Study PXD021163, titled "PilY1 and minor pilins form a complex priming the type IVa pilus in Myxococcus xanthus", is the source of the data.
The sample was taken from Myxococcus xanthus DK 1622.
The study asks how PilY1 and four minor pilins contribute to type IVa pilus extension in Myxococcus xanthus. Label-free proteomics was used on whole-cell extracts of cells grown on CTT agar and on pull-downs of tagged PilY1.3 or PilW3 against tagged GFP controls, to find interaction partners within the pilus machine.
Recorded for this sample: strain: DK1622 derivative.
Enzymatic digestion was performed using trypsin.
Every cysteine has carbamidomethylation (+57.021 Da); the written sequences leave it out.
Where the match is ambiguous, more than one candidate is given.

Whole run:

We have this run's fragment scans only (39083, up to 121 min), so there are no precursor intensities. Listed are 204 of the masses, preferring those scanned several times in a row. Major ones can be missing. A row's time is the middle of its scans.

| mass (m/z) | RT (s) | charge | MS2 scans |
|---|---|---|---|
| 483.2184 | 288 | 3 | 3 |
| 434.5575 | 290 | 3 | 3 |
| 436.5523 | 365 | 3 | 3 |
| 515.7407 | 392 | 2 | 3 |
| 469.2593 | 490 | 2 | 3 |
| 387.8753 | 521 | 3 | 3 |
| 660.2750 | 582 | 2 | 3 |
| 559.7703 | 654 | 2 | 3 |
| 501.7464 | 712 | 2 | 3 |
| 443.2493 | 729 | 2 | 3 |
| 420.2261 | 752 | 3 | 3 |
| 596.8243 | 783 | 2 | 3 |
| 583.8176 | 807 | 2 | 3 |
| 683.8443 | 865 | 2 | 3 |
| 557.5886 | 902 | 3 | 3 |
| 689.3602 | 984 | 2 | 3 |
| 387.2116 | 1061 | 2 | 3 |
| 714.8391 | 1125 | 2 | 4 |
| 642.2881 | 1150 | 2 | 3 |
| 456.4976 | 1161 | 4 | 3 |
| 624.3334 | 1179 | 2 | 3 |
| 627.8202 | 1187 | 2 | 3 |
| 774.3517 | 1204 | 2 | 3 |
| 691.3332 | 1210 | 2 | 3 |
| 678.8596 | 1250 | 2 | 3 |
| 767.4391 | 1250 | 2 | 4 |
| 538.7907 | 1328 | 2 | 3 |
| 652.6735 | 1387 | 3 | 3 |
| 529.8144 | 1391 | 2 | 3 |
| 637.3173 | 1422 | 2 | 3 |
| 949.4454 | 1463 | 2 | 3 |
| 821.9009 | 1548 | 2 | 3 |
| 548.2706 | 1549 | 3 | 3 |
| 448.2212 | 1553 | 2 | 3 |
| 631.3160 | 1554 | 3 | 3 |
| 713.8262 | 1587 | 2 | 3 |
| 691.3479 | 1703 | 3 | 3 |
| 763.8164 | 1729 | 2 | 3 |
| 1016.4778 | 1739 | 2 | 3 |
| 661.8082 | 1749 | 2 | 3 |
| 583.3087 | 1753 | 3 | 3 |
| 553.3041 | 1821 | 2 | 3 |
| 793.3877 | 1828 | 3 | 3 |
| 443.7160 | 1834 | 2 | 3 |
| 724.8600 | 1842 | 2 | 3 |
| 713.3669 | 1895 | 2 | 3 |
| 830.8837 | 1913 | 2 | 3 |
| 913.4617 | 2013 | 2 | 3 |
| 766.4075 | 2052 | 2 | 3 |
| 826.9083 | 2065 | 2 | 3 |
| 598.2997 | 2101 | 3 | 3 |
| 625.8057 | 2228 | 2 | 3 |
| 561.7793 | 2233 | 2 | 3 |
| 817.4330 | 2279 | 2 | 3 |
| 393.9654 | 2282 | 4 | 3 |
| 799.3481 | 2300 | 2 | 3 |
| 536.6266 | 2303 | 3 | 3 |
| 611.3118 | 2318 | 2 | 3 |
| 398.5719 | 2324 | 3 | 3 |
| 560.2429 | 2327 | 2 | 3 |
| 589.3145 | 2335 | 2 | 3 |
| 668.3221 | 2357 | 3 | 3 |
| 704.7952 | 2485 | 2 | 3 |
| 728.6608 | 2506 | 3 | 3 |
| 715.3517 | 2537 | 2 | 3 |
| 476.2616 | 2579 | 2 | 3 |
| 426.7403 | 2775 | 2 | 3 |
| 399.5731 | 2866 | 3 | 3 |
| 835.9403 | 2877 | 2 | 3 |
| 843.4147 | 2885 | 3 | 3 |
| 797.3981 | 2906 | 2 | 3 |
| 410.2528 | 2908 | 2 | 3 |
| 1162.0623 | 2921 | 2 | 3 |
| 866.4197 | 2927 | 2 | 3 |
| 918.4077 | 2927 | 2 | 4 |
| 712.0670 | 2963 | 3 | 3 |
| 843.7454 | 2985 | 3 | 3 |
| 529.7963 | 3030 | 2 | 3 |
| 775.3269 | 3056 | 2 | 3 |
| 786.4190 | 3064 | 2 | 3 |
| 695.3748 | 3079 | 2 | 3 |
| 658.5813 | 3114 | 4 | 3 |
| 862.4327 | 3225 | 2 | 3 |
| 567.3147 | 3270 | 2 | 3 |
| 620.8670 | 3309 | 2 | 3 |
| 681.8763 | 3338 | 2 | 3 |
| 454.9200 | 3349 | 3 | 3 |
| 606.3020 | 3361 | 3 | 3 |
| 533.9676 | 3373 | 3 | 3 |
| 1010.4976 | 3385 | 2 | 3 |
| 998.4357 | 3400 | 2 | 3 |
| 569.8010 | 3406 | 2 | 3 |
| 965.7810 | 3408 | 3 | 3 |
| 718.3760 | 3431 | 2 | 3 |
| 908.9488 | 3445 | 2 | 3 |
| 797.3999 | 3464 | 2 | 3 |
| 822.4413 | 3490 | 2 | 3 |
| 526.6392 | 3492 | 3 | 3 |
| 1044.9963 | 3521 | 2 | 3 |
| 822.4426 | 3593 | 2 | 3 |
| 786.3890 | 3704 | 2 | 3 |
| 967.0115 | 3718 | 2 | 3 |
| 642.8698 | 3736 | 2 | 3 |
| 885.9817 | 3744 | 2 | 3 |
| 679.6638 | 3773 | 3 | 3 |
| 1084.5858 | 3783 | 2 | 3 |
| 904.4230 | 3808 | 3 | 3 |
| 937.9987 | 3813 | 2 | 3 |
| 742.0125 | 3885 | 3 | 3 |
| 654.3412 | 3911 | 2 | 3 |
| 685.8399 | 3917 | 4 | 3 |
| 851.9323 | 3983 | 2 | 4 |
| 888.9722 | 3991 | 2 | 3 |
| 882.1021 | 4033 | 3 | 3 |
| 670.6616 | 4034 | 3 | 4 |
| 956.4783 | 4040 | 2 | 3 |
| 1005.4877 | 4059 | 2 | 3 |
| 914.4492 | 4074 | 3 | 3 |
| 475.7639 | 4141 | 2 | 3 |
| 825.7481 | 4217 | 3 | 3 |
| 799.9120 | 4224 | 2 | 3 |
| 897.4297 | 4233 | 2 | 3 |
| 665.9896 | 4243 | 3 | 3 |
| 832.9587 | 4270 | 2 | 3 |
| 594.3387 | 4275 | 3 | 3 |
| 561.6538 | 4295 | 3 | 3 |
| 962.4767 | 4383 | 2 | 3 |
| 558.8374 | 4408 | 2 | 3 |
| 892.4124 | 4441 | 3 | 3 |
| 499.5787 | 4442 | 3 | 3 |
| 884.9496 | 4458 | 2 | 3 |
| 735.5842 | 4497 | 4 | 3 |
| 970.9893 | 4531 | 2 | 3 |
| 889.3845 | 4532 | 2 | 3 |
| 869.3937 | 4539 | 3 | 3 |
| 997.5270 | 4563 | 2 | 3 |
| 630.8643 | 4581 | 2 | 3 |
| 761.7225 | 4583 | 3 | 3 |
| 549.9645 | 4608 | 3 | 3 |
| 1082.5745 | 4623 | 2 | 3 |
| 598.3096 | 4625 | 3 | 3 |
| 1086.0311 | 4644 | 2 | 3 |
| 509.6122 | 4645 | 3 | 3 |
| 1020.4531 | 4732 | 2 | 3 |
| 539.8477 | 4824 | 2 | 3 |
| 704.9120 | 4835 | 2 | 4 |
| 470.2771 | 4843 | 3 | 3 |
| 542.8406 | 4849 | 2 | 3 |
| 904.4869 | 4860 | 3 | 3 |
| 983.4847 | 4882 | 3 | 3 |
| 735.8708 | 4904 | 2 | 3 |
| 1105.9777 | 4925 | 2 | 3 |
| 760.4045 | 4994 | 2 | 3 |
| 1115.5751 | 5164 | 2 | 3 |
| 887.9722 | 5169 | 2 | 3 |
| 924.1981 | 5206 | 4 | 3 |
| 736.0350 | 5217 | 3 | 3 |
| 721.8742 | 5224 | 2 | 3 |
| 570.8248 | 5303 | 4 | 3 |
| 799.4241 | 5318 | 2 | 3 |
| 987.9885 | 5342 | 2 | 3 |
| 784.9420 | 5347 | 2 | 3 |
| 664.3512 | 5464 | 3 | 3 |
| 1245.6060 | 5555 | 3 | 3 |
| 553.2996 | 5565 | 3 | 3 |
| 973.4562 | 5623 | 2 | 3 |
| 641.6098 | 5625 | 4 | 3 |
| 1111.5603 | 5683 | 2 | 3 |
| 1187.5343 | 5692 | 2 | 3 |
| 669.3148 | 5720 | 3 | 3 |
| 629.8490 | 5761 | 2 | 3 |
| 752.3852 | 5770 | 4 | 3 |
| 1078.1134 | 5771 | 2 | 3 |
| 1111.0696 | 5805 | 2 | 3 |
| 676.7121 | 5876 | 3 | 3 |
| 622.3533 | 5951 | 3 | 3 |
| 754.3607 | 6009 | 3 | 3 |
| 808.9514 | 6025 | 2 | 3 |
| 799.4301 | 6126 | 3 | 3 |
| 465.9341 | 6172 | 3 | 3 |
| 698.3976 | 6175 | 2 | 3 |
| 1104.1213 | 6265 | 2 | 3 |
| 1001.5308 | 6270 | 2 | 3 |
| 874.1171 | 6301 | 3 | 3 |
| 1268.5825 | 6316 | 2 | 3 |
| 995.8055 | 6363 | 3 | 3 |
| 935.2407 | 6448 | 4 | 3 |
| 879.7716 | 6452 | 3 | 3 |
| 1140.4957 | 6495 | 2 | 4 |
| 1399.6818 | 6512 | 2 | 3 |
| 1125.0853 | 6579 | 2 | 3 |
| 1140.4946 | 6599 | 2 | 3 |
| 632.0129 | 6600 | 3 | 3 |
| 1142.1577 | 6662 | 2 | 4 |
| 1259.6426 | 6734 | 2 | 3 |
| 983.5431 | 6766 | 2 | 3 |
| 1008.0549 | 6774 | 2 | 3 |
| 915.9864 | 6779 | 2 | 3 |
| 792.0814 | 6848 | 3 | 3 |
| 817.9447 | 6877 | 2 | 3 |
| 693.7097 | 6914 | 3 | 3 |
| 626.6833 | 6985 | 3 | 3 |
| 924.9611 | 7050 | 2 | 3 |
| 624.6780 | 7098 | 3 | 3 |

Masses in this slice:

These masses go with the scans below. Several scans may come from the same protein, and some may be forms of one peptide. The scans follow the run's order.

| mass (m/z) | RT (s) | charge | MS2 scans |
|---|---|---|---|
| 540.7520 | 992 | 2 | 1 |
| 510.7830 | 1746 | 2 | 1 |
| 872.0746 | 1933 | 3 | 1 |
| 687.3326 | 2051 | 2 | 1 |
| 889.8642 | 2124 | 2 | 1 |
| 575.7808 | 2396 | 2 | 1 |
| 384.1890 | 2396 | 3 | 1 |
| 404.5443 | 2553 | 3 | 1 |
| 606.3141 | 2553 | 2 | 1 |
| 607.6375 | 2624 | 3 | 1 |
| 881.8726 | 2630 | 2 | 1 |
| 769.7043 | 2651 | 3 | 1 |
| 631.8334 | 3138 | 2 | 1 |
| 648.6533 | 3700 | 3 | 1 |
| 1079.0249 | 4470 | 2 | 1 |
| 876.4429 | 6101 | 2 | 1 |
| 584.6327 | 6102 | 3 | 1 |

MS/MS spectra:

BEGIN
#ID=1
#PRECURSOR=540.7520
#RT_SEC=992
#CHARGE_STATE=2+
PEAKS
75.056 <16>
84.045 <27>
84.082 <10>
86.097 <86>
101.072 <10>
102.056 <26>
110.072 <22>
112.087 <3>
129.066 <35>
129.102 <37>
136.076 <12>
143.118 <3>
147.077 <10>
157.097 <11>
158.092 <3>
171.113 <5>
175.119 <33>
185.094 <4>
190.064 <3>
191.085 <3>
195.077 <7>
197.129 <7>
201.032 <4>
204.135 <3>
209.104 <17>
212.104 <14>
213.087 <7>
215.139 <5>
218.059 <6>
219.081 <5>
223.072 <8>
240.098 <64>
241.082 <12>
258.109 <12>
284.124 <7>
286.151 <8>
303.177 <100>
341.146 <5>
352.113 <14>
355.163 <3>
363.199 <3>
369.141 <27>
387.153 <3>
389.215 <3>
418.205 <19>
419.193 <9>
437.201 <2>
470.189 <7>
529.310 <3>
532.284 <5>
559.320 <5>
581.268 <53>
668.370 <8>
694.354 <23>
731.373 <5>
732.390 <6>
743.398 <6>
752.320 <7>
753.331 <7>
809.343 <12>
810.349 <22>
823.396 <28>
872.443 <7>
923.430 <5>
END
Marked peaks:
175.119: y1 +R
303.177: y2 +Q
418.205: y3 +D
581.268: y4 +Y
694.354: y5 +I
823.396: y6 +E
258.109: b2 +EQ
387.153: b3 +E
158.092: y1-NH3
286.151: y2-NH3
240.098: b2-H2O
241.082: b2-NH3
369.141: b3-H2O
102.056: a1
84.045: imm E-H2O
86.097: imm L/I
101.072: imm Q
112.087: imm R-NH3
136.076: imm Y
Best candidate: EQEIYDQR (99%)

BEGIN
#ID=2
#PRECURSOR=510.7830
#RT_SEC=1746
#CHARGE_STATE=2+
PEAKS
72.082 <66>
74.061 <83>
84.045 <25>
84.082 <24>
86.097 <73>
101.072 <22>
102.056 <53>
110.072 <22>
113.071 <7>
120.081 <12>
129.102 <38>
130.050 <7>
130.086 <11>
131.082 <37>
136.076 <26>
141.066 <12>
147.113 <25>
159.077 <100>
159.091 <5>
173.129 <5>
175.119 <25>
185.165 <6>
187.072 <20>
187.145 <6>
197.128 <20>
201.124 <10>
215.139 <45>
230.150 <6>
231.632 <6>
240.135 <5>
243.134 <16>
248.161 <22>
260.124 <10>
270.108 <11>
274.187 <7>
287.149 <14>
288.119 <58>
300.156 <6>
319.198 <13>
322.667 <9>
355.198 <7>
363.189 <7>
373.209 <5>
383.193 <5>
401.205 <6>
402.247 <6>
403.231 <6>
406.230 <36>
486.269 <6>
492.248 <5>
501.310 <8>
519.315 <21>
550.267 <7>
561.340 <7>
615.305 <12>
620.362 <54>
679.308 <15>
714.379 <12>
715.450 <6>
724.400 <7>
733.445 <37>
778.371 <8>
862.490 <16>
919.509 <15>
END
Marked peaks:
147.113: y1 +K
248.161: y2 +T
319.198: y3 +A
406.230: y4 +S
519.315: y5 +L
620.362: y6 +T
733.445: y7 +L
862.490: y8 +E
919.509: y9 +G
159.077: b2 +TG
288.119: b3 +E
401.205: b4 +L
129.102: y1-H2O
130.086: y1-NH3
230.150: y2-H2O
141.066: b2-H2O
270.108: b3-H2O
383.193: b4-H2O
74.061: a1
131.082: a2
260.124: a3
373.209: a4
173.129: internal LS-CO
187.072: internal GE
187.145: internal LT-CO
197.128: internal LT-H2O
201.124: internal LS
215.139: internal LT
243.134: internal EL
300.156: internal GEL
84.045: imm E-H2O
84.082: imm K-NH3
86.097: imm L/I
102.056: imm E
Best candidate: TGELTLSATK (99%)

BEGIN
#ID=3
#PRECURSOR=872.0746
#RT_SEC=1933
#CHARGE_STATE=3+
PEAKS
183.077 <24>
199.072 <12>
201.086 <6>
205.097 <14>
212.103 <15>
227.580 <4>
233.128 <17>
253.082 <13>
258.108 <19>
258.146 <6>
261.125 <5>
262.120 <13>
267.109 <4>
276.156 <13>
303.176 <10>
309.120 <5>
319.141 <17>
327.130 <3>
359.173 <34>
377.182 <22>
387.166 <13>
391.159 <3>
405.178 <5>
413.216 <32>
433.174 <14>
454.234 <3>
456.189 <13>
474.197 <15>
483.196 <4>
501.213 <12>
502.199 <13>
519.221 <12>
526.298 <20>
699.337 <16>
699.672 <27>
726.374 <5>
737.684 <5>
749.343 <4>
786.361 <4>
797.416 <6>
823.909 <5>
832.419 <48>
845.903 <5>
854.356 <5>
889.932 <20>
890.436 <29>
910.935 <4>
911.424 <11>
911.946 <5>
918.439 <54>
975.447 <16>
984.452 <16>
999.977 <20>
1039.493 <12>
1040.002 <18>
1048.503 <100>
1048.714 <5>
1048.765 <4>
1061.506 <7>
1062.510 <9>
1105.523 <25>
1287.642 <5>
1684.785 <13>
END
Marked peaks:
276.156: y2 +EK
413.216: y3 +H
526.298: y4 +I
726.374: y6 +AE
797.416: y7 +A
1287.642: y11
832.419: y14^2 +GYR
889.932: y15^2 +N(+0.98)
918.439: y16^2 +G
999.977: y17^2 +Y
1048.503: y18^2 +P
1105.523: y19^2 +N
201.086: b2 +EA
258.108: b3 +G
405.178: b4 +F
519.221: b5 +N
258.146: y2-H2O
454.234: y8-H2O^2
823.909: y14-NH3^2
1039.493: y18-H2O^2
183.077: b2-H2O
387.166: b4-H2O
501.213: b5-H2O
502.199: b5-NH3
377.182: a4
205.097: internal GF
212.103: internal NP
233.128: internal PY-CO
261.125: internal PY
262.120: internal FN
267.109: internal HE
319.141: internal GFN
359.173: internal FNP
433.174: internal PYGN(+0.98)
890.436: y15^2 13C
1040.002: y18-H2O^2 13C
Best candidate: EAGFNPYGN(+0.98)GYRPQHQAAEIHEK (99%)

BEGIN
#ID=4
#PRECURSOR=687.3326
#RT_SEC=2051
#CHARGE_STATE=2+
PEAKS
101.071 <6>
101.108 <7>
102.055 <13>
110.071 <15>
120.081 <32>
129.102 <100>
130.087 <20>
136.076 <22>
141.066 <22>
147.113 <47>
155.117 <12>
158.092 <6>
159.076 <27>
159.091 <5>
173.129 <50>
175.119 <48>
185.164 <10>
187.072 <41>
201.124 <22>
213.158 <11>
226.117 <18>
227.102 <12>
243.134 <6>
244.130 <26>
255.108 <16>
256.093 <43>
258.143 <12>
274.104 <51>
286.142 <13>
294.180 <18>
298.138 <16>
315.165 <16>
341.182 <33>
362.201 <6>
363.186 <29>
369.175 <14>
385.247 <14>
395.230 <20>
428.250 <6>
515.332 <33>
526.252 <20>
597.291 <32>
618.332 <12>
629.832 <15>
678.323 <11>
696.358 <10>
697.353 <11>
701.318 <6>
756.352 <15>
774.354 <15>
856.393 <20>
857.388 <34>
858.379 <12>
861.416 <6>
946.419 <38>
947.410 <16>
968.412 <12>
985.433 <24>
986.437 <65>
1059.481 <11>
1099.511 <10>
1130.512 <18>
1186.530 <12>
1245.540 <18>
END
Marked peaks:
147.113: y1 +K
294.180: y2 +F
395.230: y3 +T
774.354: y6 +SYE
946.419: y8 +GD
1059.481: y9 +L
1245.540: y11 +DA
244.130: b2 +KD
315.165: b3 +A
428.250: b4 +L
129.102: y1-H2O
130.087: y1-NH3
756.352: y6-H2O
226.117: b2-H2O
227.102: b2-NH3
298.138: b3-NH3
101.108: a1
678.323: prec-H2O^2
286.142: internal LGD
102.055: imm E
120.081: imm F
136.076: imm Y
Best candidate: KDALGDSYETFK (99%)

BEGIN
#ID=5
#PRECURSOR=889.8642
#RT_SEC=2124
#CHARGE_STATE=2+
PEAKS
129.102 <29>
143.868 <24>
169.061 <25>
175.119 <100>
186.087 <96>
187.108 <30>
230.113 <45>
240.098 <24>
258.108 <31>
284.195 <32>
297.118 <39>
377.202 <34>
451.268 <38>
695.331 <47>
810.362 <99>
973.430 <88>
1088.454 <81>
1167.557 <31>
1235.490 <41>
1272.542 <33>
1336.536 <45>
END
Marked peaks:
175.119: y1 +R
451.268: y3 +YI
695.331: y5 +ED
810.362: y6 +D
973.430: y7 +Y
1088.454: y8 +D
1235.490: y9 +M(+15.99)
1336.536: y10 +T
186.087: b2 +GQ
1272.542: y10-CH4SO
169.061: b2-NH3
297.118: b3-NH3
230.113: internal QE-CO
240.098: internal QE-H2O
258.108: internal QE
Best candidate: GQQETM(+15.99)DYDEDYIR (99%)

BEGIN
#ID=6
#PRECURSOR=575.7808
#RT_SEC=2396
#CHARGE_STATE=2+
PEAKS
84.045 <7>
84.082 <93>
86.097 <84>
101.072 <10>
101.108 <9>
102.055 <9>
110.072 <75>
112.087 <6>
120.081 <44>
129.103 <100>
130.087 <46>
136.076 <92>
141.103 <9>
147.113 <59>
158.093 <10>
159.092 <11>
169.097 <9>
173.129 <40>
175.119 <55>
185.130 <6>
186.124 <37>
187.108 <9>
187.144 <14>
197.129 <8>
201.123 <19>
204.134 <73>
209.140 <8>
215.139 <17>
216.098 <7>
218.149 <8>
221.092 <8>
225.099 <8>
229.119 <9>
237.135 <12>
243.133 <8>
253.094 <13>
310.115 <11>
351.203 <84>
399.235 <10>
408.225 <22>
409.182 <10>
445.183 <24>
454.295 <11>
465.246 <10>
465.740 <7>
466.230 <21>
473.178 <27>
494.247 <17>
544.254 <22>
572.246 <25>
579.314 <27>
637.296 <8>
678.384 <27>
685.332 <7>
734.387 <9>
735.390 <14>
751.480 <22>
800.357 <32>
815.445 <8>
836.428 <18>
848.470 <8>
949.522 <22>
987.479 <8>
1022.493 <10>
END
Marked peaks:
147.113: y1 +K
204.134: y2 +G
351.203: y3 +F
466.230: y4 +D
579.314: y5 +L
678.384: y6 +V
815.445: y7 +H
408.225: y7^2
465.740: y8^2 +D
494.247: y9^2 +G
221.092: b2 +YG
473.178: b4 +DH
572.246: b5 +V
685.332: b6 +L
800.357: b7 +D
129.103: y1-H2O
130.087: y1-NH3
186.124: y2-H2O
187.108: y2-NH3
445.183: a4
544.254: a5
201.123: internal LD-CO
209.140: internal HV-CO
225.099: internal DH-CO
229.119: internal LD
237.135: internal HV
253.094: internal DH
310.115: internal GDH
409.182: internal GDHV
465.246: internal DHVL
84.082: imm K-NH3
86.097: imm L/I
101.108: imm K
110.072: imm H
120.081: imm F
136.076: imm Y
Best candidate: YGDHVLDFGK (99%)

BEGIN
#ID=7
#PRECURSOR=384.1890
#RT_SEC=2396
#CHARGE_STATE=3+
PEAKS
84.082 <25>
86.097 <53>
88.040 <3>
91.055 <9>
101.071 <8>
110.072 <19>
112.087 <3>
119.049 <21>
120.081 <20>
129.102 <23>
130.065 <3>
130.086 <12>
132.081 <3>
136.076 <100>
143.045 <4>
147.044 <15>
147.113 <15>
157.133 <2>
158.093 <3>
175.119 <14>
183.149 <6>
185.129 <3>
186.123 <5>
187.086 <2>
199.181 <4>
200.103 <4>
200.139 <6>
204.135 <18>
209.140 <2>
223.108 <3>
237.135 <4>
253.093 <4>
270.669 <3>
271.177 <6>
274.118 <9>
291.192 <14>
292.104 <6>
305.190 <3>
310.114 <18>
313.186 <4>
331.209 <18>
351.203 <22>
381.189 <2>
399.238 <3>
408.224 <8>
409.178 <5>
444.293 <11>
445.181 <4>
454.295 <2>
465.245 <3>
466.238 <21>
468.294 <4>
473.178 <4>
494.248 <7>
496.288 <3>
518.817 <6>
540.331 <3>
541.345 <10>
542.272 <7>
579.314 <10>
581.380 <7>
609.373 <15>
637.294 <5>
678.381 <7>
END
Same neutral mass as scan 6, at another charge and at about the same time. The peaks in common include scan 6's b4, y1, y2, y3, y5, y6, y7^2 and y9^2.
Marked peaks:
147.113: y1 +K
204.135: y2 +G
351.203: y3 +F
579.314: y5 +LD
678.381: y6 +V
408.224: y7^2 +H
494.248: y9^2 +GD
473.178: b4
129.102: y1-H2O
130.086: y1-NH3
186.123: y2-H2O
445.181: a4
209.140: internal HV-CO
237.135: internal HV
253.093: internal DH
310.114: internal GDH
465.245: internal DHVL
84.082: imm K-NH3
86.097: imm L/I
88.040: imm D
110.072: imm H
120.081: imm F
136.076: imm Y
Best candidate: YGDHVLDFGK (99%)
Likely also present: IERPLPLGVR (3+, m/z 383.91): y1 175.119, y3 331.209, b3 399.238, y4 444.293, b4 496.288, y5 541.345, b5 609.373

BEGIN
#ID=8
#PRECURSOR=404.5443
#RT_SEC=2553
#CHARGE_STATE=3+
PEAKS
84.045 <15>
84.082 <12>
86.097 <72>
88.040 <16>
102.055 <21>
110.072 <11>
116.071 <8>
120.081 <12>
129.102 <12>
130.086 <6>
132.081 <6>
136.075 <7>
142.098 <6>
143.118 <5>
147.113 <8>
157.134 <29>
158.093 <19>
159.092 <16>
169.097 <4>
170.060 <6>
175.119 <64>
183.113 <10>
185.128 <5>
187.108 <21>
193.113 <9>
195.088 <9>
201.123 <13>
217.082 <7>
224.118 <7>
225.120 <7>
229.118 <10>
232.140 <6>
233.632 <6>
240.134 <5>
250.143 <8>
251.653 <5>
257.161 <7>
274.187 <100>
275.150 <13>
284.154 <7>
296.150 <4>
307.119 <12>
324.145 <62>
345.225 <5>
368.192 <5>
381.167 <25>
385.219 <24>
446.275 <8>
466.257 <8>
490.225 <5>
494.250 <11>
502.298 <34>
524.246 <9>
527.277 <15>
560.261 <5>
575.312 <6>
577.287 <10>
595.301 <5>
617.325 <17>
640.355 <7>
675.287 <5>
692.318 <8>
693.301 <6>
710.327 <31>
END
Marked peaks:
175.119: y1 +R
274.187: y2 +V
502.298: y4 +VE
251.653: y4^2
617.325: y5 +D
324.145: b2 +WH
381.167: b3 +G
494.250: b4 +L
595.301: b5 +T
710.327: b6 +D
158.093: y1-NH3
257.161: y2-NH3
385.219: y3-H2O
193.113: y3-H2O^2
577.287: b5-H2O
692.318: b6-H2O
296.150: a2
466.257: a4
195.088: internal HG
201.123: internal VE-CO
217.082: internal TD
229.118: internal VE
84.045: imm E-H2O
86.097: imm L/I
88.040: imm D
102.055: imm E
110.072: imm H
159.092: imm W
Best candidate: WHGLTDVEVR (99%)

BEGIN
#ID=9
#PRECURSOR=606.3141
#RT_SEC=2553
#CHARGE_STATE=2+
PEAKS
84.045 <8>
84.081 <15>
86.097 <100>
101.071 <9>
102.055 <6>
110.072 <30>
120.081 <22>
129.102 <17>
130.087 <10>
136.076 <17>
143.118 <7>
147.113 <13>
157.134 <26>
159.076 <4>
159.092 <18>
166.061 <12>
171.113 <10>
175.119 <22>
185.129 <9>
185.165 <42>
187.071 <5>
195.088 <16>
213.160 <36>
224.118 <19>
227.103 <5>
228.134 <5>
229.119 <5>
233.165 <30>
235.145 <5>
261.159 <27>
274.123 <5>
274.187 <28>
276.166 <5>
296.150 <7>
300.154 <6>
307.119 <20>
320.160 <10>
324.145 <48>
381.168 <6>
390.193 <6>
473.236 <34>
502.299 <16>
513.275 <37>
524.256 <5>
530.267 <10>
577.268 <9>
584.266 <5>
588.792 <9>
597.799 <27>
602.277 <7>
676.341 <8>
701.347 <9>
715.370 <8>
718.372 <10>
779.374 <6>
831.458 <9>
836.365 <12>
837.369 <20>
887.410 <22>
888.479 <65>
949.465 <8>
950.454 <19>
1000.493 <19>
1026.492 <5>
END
Same neutral mass as scan 8, in a different charge state and at about the same time. Recurring here: that scan's b2, b3, y1, y2 and y4.
Marked peaks:
175.119: y1 +R
274.187: y2 +V
502.299: y4 +VE
718.372: y6 +TD
831.458: y7 +L
888.479: y8 +G
513.275: y9^2 +H
324.145: b2 +WH
381.168: b3 +G
701.347: y6-NH3
296.150: a2
597.799: prec-NH3^2
143.118: internal GL-CO
171.113: internal GL
195.088: internal HG
229.119: internal VE
84.045: imm E-H2O
86.097: imm L/I
102.055: imm E
110.072: imm H
159.092: imm W
Best candidate: WHGLTDVEVR (99%)

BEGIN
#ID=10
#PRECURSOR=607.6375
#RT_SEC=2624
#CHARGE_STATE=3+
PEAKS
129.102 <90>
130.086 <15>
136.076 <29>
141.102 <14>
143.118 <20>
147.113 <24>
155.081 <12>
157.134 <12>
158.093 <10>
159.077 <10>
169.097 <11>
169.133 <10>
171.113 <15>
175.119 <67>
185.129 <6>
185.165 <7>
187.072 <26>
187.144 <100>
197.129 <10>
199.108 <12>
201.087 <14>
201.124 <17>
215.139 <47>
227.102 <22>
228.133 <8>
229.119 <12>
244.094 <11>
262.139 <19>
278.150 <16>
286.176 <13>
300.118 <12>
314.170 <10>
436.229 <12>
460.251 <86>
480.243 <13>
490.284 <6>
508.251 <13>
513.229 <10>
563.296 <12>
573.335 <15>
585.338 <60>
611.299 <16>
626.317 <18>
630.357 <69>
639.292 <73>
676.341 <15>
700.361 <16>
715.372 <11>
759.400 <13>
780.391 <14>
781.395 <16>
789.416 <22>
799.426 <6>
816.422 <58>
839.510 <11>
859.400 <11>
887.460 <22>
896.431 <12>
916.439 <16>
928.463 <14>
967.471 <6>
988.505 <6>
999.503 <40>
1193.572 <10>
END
Marked peaks:
175.119: y1 +R
460.251: y4 +GID
573.335: y5 +I
630.357: y6 +G
759.400: y7 +E
816.422: y8 +G
887.460: y9 +A
988.505: y10 +T
185.129: b2 +AL
314.170: b3 +E
508.251: b5 +HG
639.292: b6 +M
158.093: y1-NH3
916.439: b9-H2O
157.134: a2
286.176: a3
611.299: a6
228.133: internal GIG
244.094: internal GEG
513.229: internal PTAGEG
Best candidate: ALEHGMPPTAGEGIGIDR (99%)

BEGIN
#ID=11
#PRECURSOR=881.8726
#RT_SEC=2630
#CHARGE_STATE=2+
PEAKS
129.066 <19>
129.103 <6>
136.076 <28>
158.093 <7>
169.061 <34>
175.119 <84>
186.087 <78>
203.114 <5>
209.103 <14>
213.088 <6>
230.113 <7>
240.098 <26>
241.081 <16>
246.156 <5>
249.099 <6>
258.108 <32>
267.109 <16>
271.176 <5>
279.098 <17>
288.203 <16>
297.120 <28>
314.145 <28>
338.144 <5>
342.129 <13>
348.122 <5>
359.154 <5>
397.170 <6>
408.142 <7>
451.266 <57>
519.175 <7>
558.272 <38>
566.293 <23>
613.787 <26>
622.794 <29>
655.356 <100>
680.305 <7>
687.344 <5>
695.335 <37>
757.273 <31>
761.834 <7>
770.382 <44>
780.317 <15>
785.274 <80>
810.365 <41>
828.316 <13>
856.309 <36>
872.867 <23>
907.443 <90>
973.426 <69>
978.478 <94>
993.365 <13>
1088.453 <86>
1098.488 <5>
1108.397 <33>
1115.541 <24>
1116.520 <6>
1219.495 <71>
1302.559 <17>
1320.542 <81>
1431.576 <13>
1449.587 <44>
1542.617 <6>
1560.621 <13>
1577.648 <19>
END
Against scan 5, this peptide measures about 15.98 Da lighter. The peaks in common include scan 5's b2, y1, y3, y5, y6, y7 and y8. Shifted by that mass: scan 5's y9 to 1219.495, y10 to 1320.542.
Marked peaks:
175.119: y1 +R
288.203: y2 +I
451.266: y3 +Y
566.293: y4 +D
695.335: y5 +E
810.365: y6 +D
973.426: y7 +Y
1088.453: y8 +D
1219.495: y9 +M
1320.542: y10 +T
1449.587: y11 +E
1577.648: y12 +Q
186.087: b2 +GQ
314.145: b3 +Q
271.176: y2-NH3
1431.576: y11-H2O
1560.621: y12-NH3
780.317: y12-H2O^2
169.061: b2-NH3
297.120: b3-NH3
158.093: a2
872.867: prec-H2O^2
230.113: internal QE-CO
240.098: internal QE-H2O
258.108: internal QE
279.098: internal DY
348.122: internal TMD
359.154: internal QET
408.142: internal YDE
136.076: imm Y
Best candidate: GQQETMDYDEDYIR (90%)

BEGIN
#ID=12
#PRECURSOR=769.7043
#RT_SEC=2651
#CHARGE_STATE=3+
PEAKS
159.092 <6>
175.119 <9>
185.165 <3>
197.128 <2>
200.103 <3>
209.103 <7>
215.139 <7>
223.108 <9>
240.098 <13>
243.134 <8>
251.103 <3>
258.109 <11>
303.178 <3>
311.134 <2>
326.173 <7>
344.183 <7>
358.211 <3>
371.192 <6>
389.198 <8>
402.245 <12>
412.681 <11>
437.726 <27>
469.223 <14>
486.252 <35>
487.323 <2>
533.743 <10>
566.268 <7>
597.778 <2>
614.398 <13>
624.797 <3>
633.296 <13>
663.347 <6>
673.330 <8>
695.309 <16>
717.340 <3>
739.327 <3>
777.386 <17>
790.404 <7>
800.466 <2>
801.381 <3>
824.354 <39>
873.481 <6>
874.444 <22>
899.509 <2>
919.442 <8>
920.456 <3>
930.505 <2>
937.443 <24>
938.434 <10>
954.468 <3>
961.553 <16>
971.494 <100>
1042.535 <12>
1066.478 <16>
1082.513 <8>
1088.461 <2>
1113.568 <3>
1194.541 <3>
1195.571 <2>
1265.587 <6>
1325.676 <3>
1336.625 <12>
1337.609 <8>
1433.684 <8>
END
Marked peaks:
175.119: y1 +R
303.178: y3 +AG
402.245: y4 +V
777.386: y7 +PYD
389.198: y7^2
874.444: y8 +P
437.726: y8^2
971.494: y9 +P
486.252: y9^2
1042.535: y10 +A
1113.568: y11 +A
209.103: b2 +HA
566.268: b6
695.309: b7 +E
824.354: b8 +E
412.681: b8^2
937.443: b9 +I
469.223: b9^2
1066.478: b10 +E
533.743: b10^2
1194.541: b11 +Q
597.778: b11^2
1265.587: b12 +A
633.296: b12^2
1336.625: b13 +A
1433.684: b14 +P
717.340: b14^2
954.468: y9-NH3
200.103: internal AQ
215.139: internal EI-CO
240.098: internal EQ-H2O
243.134: internal EI
258.109: internal EQ
371.192: internal IEQ
Best candidate: HAAQSAEEIEQAAPPPYDVAGR (99%)

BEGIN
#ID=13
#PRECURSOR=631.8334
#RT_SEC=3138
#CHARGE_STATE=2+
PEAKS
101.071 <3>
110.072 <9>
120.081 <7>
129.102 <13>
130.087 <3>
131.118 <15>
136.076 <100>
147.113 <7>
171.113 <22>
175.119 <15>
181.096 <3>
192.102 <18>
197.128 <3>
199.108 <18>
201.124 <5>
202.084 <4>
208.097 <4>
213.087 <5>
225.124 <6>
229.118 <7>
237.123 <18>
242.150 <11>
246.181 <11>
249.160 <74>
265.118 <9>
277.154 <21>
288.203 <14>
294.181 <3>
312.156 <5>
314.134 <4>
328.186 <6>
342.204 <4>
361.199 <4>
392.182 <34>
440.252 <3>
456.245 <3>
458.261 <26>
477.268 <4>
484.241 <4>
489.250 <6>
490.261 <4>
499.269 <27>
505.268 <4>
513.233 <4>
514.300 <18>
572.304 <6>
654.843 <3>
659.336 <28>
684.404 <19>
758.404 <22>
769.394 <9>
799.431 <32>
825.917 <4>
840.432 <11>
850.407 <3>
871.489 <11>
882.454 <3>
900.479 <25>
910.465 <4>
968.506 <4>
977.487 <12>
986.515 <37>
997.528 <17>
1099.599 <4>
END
Marked peaks:
147.113: y1 +K
246.181: y2 +V
458.261: y4 +PD
572.304: y5 +N
659.336: y6 +S
758.404: y7 +V
871.489: y8 +L
986.515: y9 +D
1099.599: y10 +L
277.154: b2 +YL
392.182: b3 +D
505.268: b4 +L
129.102: y1-H2O
130.087: y1-NH3
440.252: y4-H2O
968.506: y9-H2O
249.160: a2
477.268: a4
201.124: internal LD-CO
202.084: internal SN
213.087: internal PD
229.118: internal LD
312.156: internal PDV
328.186: internal DLV
342.204: internal LDL
136.076: imm Y
Best candidate: YLDLVSNPDVK (99%)

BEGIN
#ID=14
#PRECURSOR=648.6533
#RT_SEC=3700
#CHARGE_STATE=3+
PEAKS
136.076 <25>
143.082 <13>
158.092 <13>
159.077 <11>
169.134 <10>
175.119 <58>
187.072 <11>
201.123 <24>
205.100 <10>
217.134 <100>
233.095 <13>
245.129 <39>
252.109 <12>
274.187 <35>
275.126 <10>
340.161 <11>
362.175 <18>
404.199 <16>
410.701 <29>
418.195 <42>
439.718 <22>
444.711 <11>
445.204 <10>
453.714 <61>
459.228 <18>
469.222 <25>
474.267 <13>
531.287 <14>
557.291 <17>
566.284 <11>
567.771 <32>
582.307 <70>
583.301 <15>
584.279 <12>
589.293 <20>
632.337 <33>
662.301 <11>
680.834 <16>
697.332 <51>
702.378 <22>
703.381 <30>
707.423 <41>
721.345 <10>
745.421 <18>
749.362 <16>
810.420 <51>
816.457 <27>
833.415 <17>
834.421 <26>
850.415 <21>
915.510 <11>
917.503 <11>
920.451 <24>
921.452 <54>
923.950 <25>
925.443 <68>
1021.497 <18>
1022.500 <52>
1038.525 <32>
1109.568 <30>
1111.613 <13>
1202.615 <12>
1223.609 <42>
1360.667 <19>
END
Marked peaks:
175.119: y1 +R
469.222: y3 +YM
582.307: y4 +L
697.332: y5 +D
810.420: y6 +I
925.443: y7 +D
1038.525: y8 +L
1109.568: y9 +A
1223.609: y10 +N
1360.667: y11 +H
680.834: y11^2
749.362: y12^2 +H
850.415: y14^2 +TT
923.950: y15^2 +F
245.129: b2 +PF
584.279: b5 +TTH
721.345: b6 +H
418.195: b7^2 +N
453.714: b8^2 +A
567.771: b10^2 +LD
158.092: y1-NH3
340.161: y5-H2O^2
1021.497: y8-NH3
444.711: b8-H2O^2
445.204: b8-NH3^2
217.134: a2
252.109: internal HN
275.126: internal HH
136.076: imm Y
Best candidate: PFTTHHNALDIDLYMR (99%)

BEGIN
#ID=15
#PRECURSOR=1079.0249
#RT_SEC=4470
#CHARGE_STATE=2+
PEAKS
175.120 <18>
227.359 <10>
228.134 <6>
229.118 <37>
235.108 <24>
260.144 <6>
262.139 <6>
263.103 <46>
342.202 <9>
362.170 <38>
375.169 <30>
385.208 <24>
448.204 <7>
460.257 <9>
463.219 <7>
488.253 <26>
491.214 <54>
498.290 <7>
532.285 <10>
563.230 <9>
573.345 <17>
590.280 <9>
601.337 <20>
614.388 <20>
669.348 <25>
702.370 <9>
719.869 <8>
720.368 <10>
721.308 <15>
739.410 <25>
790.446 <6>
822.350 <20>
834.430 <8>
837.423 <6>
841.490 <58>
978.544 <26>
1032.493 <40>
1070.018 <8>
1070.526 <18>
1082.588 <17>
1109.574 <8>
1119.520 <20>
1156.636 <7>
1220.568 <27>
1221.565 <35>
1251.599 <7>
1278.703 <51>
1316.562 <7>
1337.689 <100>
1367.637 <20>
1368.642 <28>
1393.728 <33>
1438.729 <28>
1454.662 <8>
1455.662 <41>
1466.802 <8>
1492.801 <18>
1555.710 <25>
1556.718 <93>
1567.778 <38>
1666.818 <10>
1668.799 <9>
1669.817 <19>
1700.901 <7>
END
Marked peaks:
175.120: y1 +R
532.285: y6
841.490: y9 +PLV
978.544: y10 +H
1109.574: y11 +M
1337.689: y13 +PM
669.348: y13^2
1438.729: y14 +T
719.869: y14^2
1567.778: y15 +E
1666.818: y16 +V
263.103: b2 +DF
362.170: b3 +V
491.214: b4 +E
590.280: b5 +V
1316.562: b11
235.108: a2
463.219: a4
1070.018: prec-H2O^2
1070.526: prec-NH3^2
720.368: y14^2 13C
Best candidate: DFVEVETPMMHPLVSGAAAR (99%)

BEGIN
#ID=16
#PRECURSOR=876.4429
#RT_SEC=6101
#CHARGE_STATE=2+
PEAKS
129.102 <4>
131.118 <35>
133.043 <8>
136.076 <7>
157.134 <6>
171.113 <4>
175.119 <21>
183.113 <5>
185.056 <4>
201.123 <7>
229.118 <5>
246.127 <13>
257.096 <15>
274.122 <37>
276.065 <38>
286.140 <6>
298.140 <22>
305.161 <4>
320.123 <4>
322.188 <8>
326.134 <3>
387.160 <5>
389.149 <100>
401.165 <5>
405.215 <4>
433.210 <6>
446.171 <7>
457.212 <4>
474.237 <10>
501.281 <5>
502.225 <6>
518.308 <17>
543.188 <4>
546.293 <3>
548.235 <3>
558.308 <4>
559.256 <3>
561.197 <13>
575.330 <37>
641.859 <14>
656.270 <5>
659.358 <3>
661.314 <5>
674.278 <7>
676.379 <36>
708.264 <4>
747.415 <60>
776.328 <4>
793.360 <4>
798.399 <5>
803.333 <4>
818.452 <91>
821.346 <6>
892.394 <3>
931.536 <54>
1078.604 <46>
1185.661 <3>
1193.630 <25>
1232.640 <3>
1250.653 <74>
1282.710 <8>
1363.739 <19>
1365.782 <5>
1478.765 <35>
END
Marked peaks:
175.119: y1 +R
322.188: y2 +F
518.308: y4 +PV
575.330: y5 +G
676.379: y6 +T
747.415: y7 +A
818.452: y8 +A
931.536: y9 +L
1078.604: y10 +F
1193.630: y11 +D
1250.653: y12 +G
1363.739: y13 +L
1478.765: y14 +D
274.122: b2 +LC
389.149: b3 +D
559.256: b5 +LG
674.278: b6 +D
821.346: b7 +F
305.161: y2-NH3
501.281: y4-NH3
558.308: y5-NH3
659.358: y6-NH3
1232.640: y12-H2O
656.270: b6-H2O
803.333: b7-H2O
246.127: a2
793.360: a7
171.113: internal LG
201.123: internal DL-CO
229.118: internal DL
276.065: internal CD
286.140: internal DLG
320.123: internal GDF
401.165: internal DLGD
433.210: internal LGDF
446.171: internal CDLG
133.043: imm C(cam)
Best candidate: LCDLGDFLAATGPVFR (99%)

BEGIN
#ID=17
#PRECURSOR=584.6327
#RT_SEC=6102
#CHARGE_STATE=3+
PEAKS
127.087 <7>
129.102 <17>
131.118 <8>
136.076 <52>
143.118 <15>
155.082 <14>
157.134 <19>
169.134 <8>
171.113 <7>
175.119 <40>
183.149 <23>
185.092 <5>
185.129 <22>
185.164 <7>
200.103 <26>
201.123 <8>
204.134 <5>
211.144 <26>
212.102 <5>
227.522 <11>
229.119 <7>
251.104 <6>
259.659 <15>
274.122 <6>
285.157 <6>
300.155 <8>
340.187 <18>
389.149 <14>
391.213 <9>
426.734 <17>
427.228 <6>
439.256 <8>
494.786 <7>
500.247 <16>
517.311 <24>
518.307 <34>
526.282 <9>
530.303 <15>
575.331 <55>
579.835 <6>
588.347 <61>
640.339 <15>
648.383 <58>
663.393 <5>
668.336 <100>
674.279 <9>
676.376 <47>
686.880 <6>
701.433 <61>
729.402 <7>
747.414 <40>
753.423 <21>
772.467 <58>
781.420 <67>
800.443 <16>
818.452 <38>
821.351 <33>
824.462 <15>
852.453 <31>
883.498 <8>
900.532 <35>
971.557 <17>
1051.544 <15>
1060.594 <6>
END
Same neutral mass as scan 16, in a different charge state and at about the same time. Recurring here: scan 16's b6, b7, y1, y4, y5, y6, y7 and y8.
Marked peaks:
175.119: y1 +R
518.307: y4 +PVF
259.659: y4^2
575.331: y5 +G
676.376: y6 +T
747.414: y7 +A
818.452: y8 +A
274.122: b2 +LC
389.149: b3 +D
674.279: b6 +LGD
821.351: b7 +F
729.402: y7-H2O
800.443: y8-H2O
1060.594: y10-H2O
Best candidate: LCDLGDFLAATGPVFR (99%)
Likely also present: RDDLPALAQALAQTLR (3+, m/z 584.66): b4 500.247, y4 517.311, y5 588.347, b6 668.336, y6 701.433, y7 772.467, b7 781.420, b8 852.453, y8 900.532, y9 971.557

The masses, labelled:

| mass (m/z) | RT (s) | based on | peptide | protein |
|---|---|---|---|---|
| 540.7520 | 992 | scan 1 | EQEIYDQR | lysS |
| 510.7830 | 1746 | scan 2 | TGELTLSATK | lysS |
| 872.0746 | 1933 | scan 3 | EAGFNPYGN(+0.98)GYRPQHQAAEIHEK | lysS |
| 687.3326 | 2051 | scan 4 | KDALGDSYETFK | lysS |
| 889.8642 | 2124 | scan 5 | GQQETM(+15.99)DYDEDYIR | lysS |
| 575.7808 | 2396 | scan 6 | YGDHVLDFGK | lysS |
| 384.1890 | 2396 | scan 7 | YGDHVLDFGK | lysS |
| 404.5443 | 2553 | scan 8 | WHGLTDVEVR | lysS |
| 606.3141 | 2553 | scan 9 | WHGLTDVEVR | lysS |
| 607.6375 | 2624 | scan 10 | ALEHGMPPTAGEGIGIDR | lysS |
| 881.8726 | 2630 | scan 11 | GQQETMDYDEDYIR | lysS |
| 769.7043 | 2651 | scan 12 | HAAQSAEEIEQAAPPPYDVAGR | lysS |
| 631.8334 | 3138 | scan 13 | YLDLVSNPDVK | lysS |
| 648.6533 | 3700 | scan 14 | PFTTHHNALDIDLYMR | lysS |
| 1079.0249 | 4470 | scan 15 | DFVEVETPMMHPLVSGAAAR | lysS |
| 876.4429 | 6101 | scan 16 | LCDLGDFLAATGPVFR | lysS |
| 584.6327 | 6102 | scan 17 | LCDLGDFLAATGPVFR | lysS |

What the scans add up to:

- Scans 1, 2, 3, 4, 5, 6, 7, 8, 9, 10, 11, 12, 13, 14, 15, 16 and 17: 13 peptides of Lysine--tRNA ligase (lysS, Q1D380). These scans cover residues 21-28, 37-81, 109-136, 139-148, 163-172, 177-187, 208-243, 319-328 and 461-492 of its 517 residues.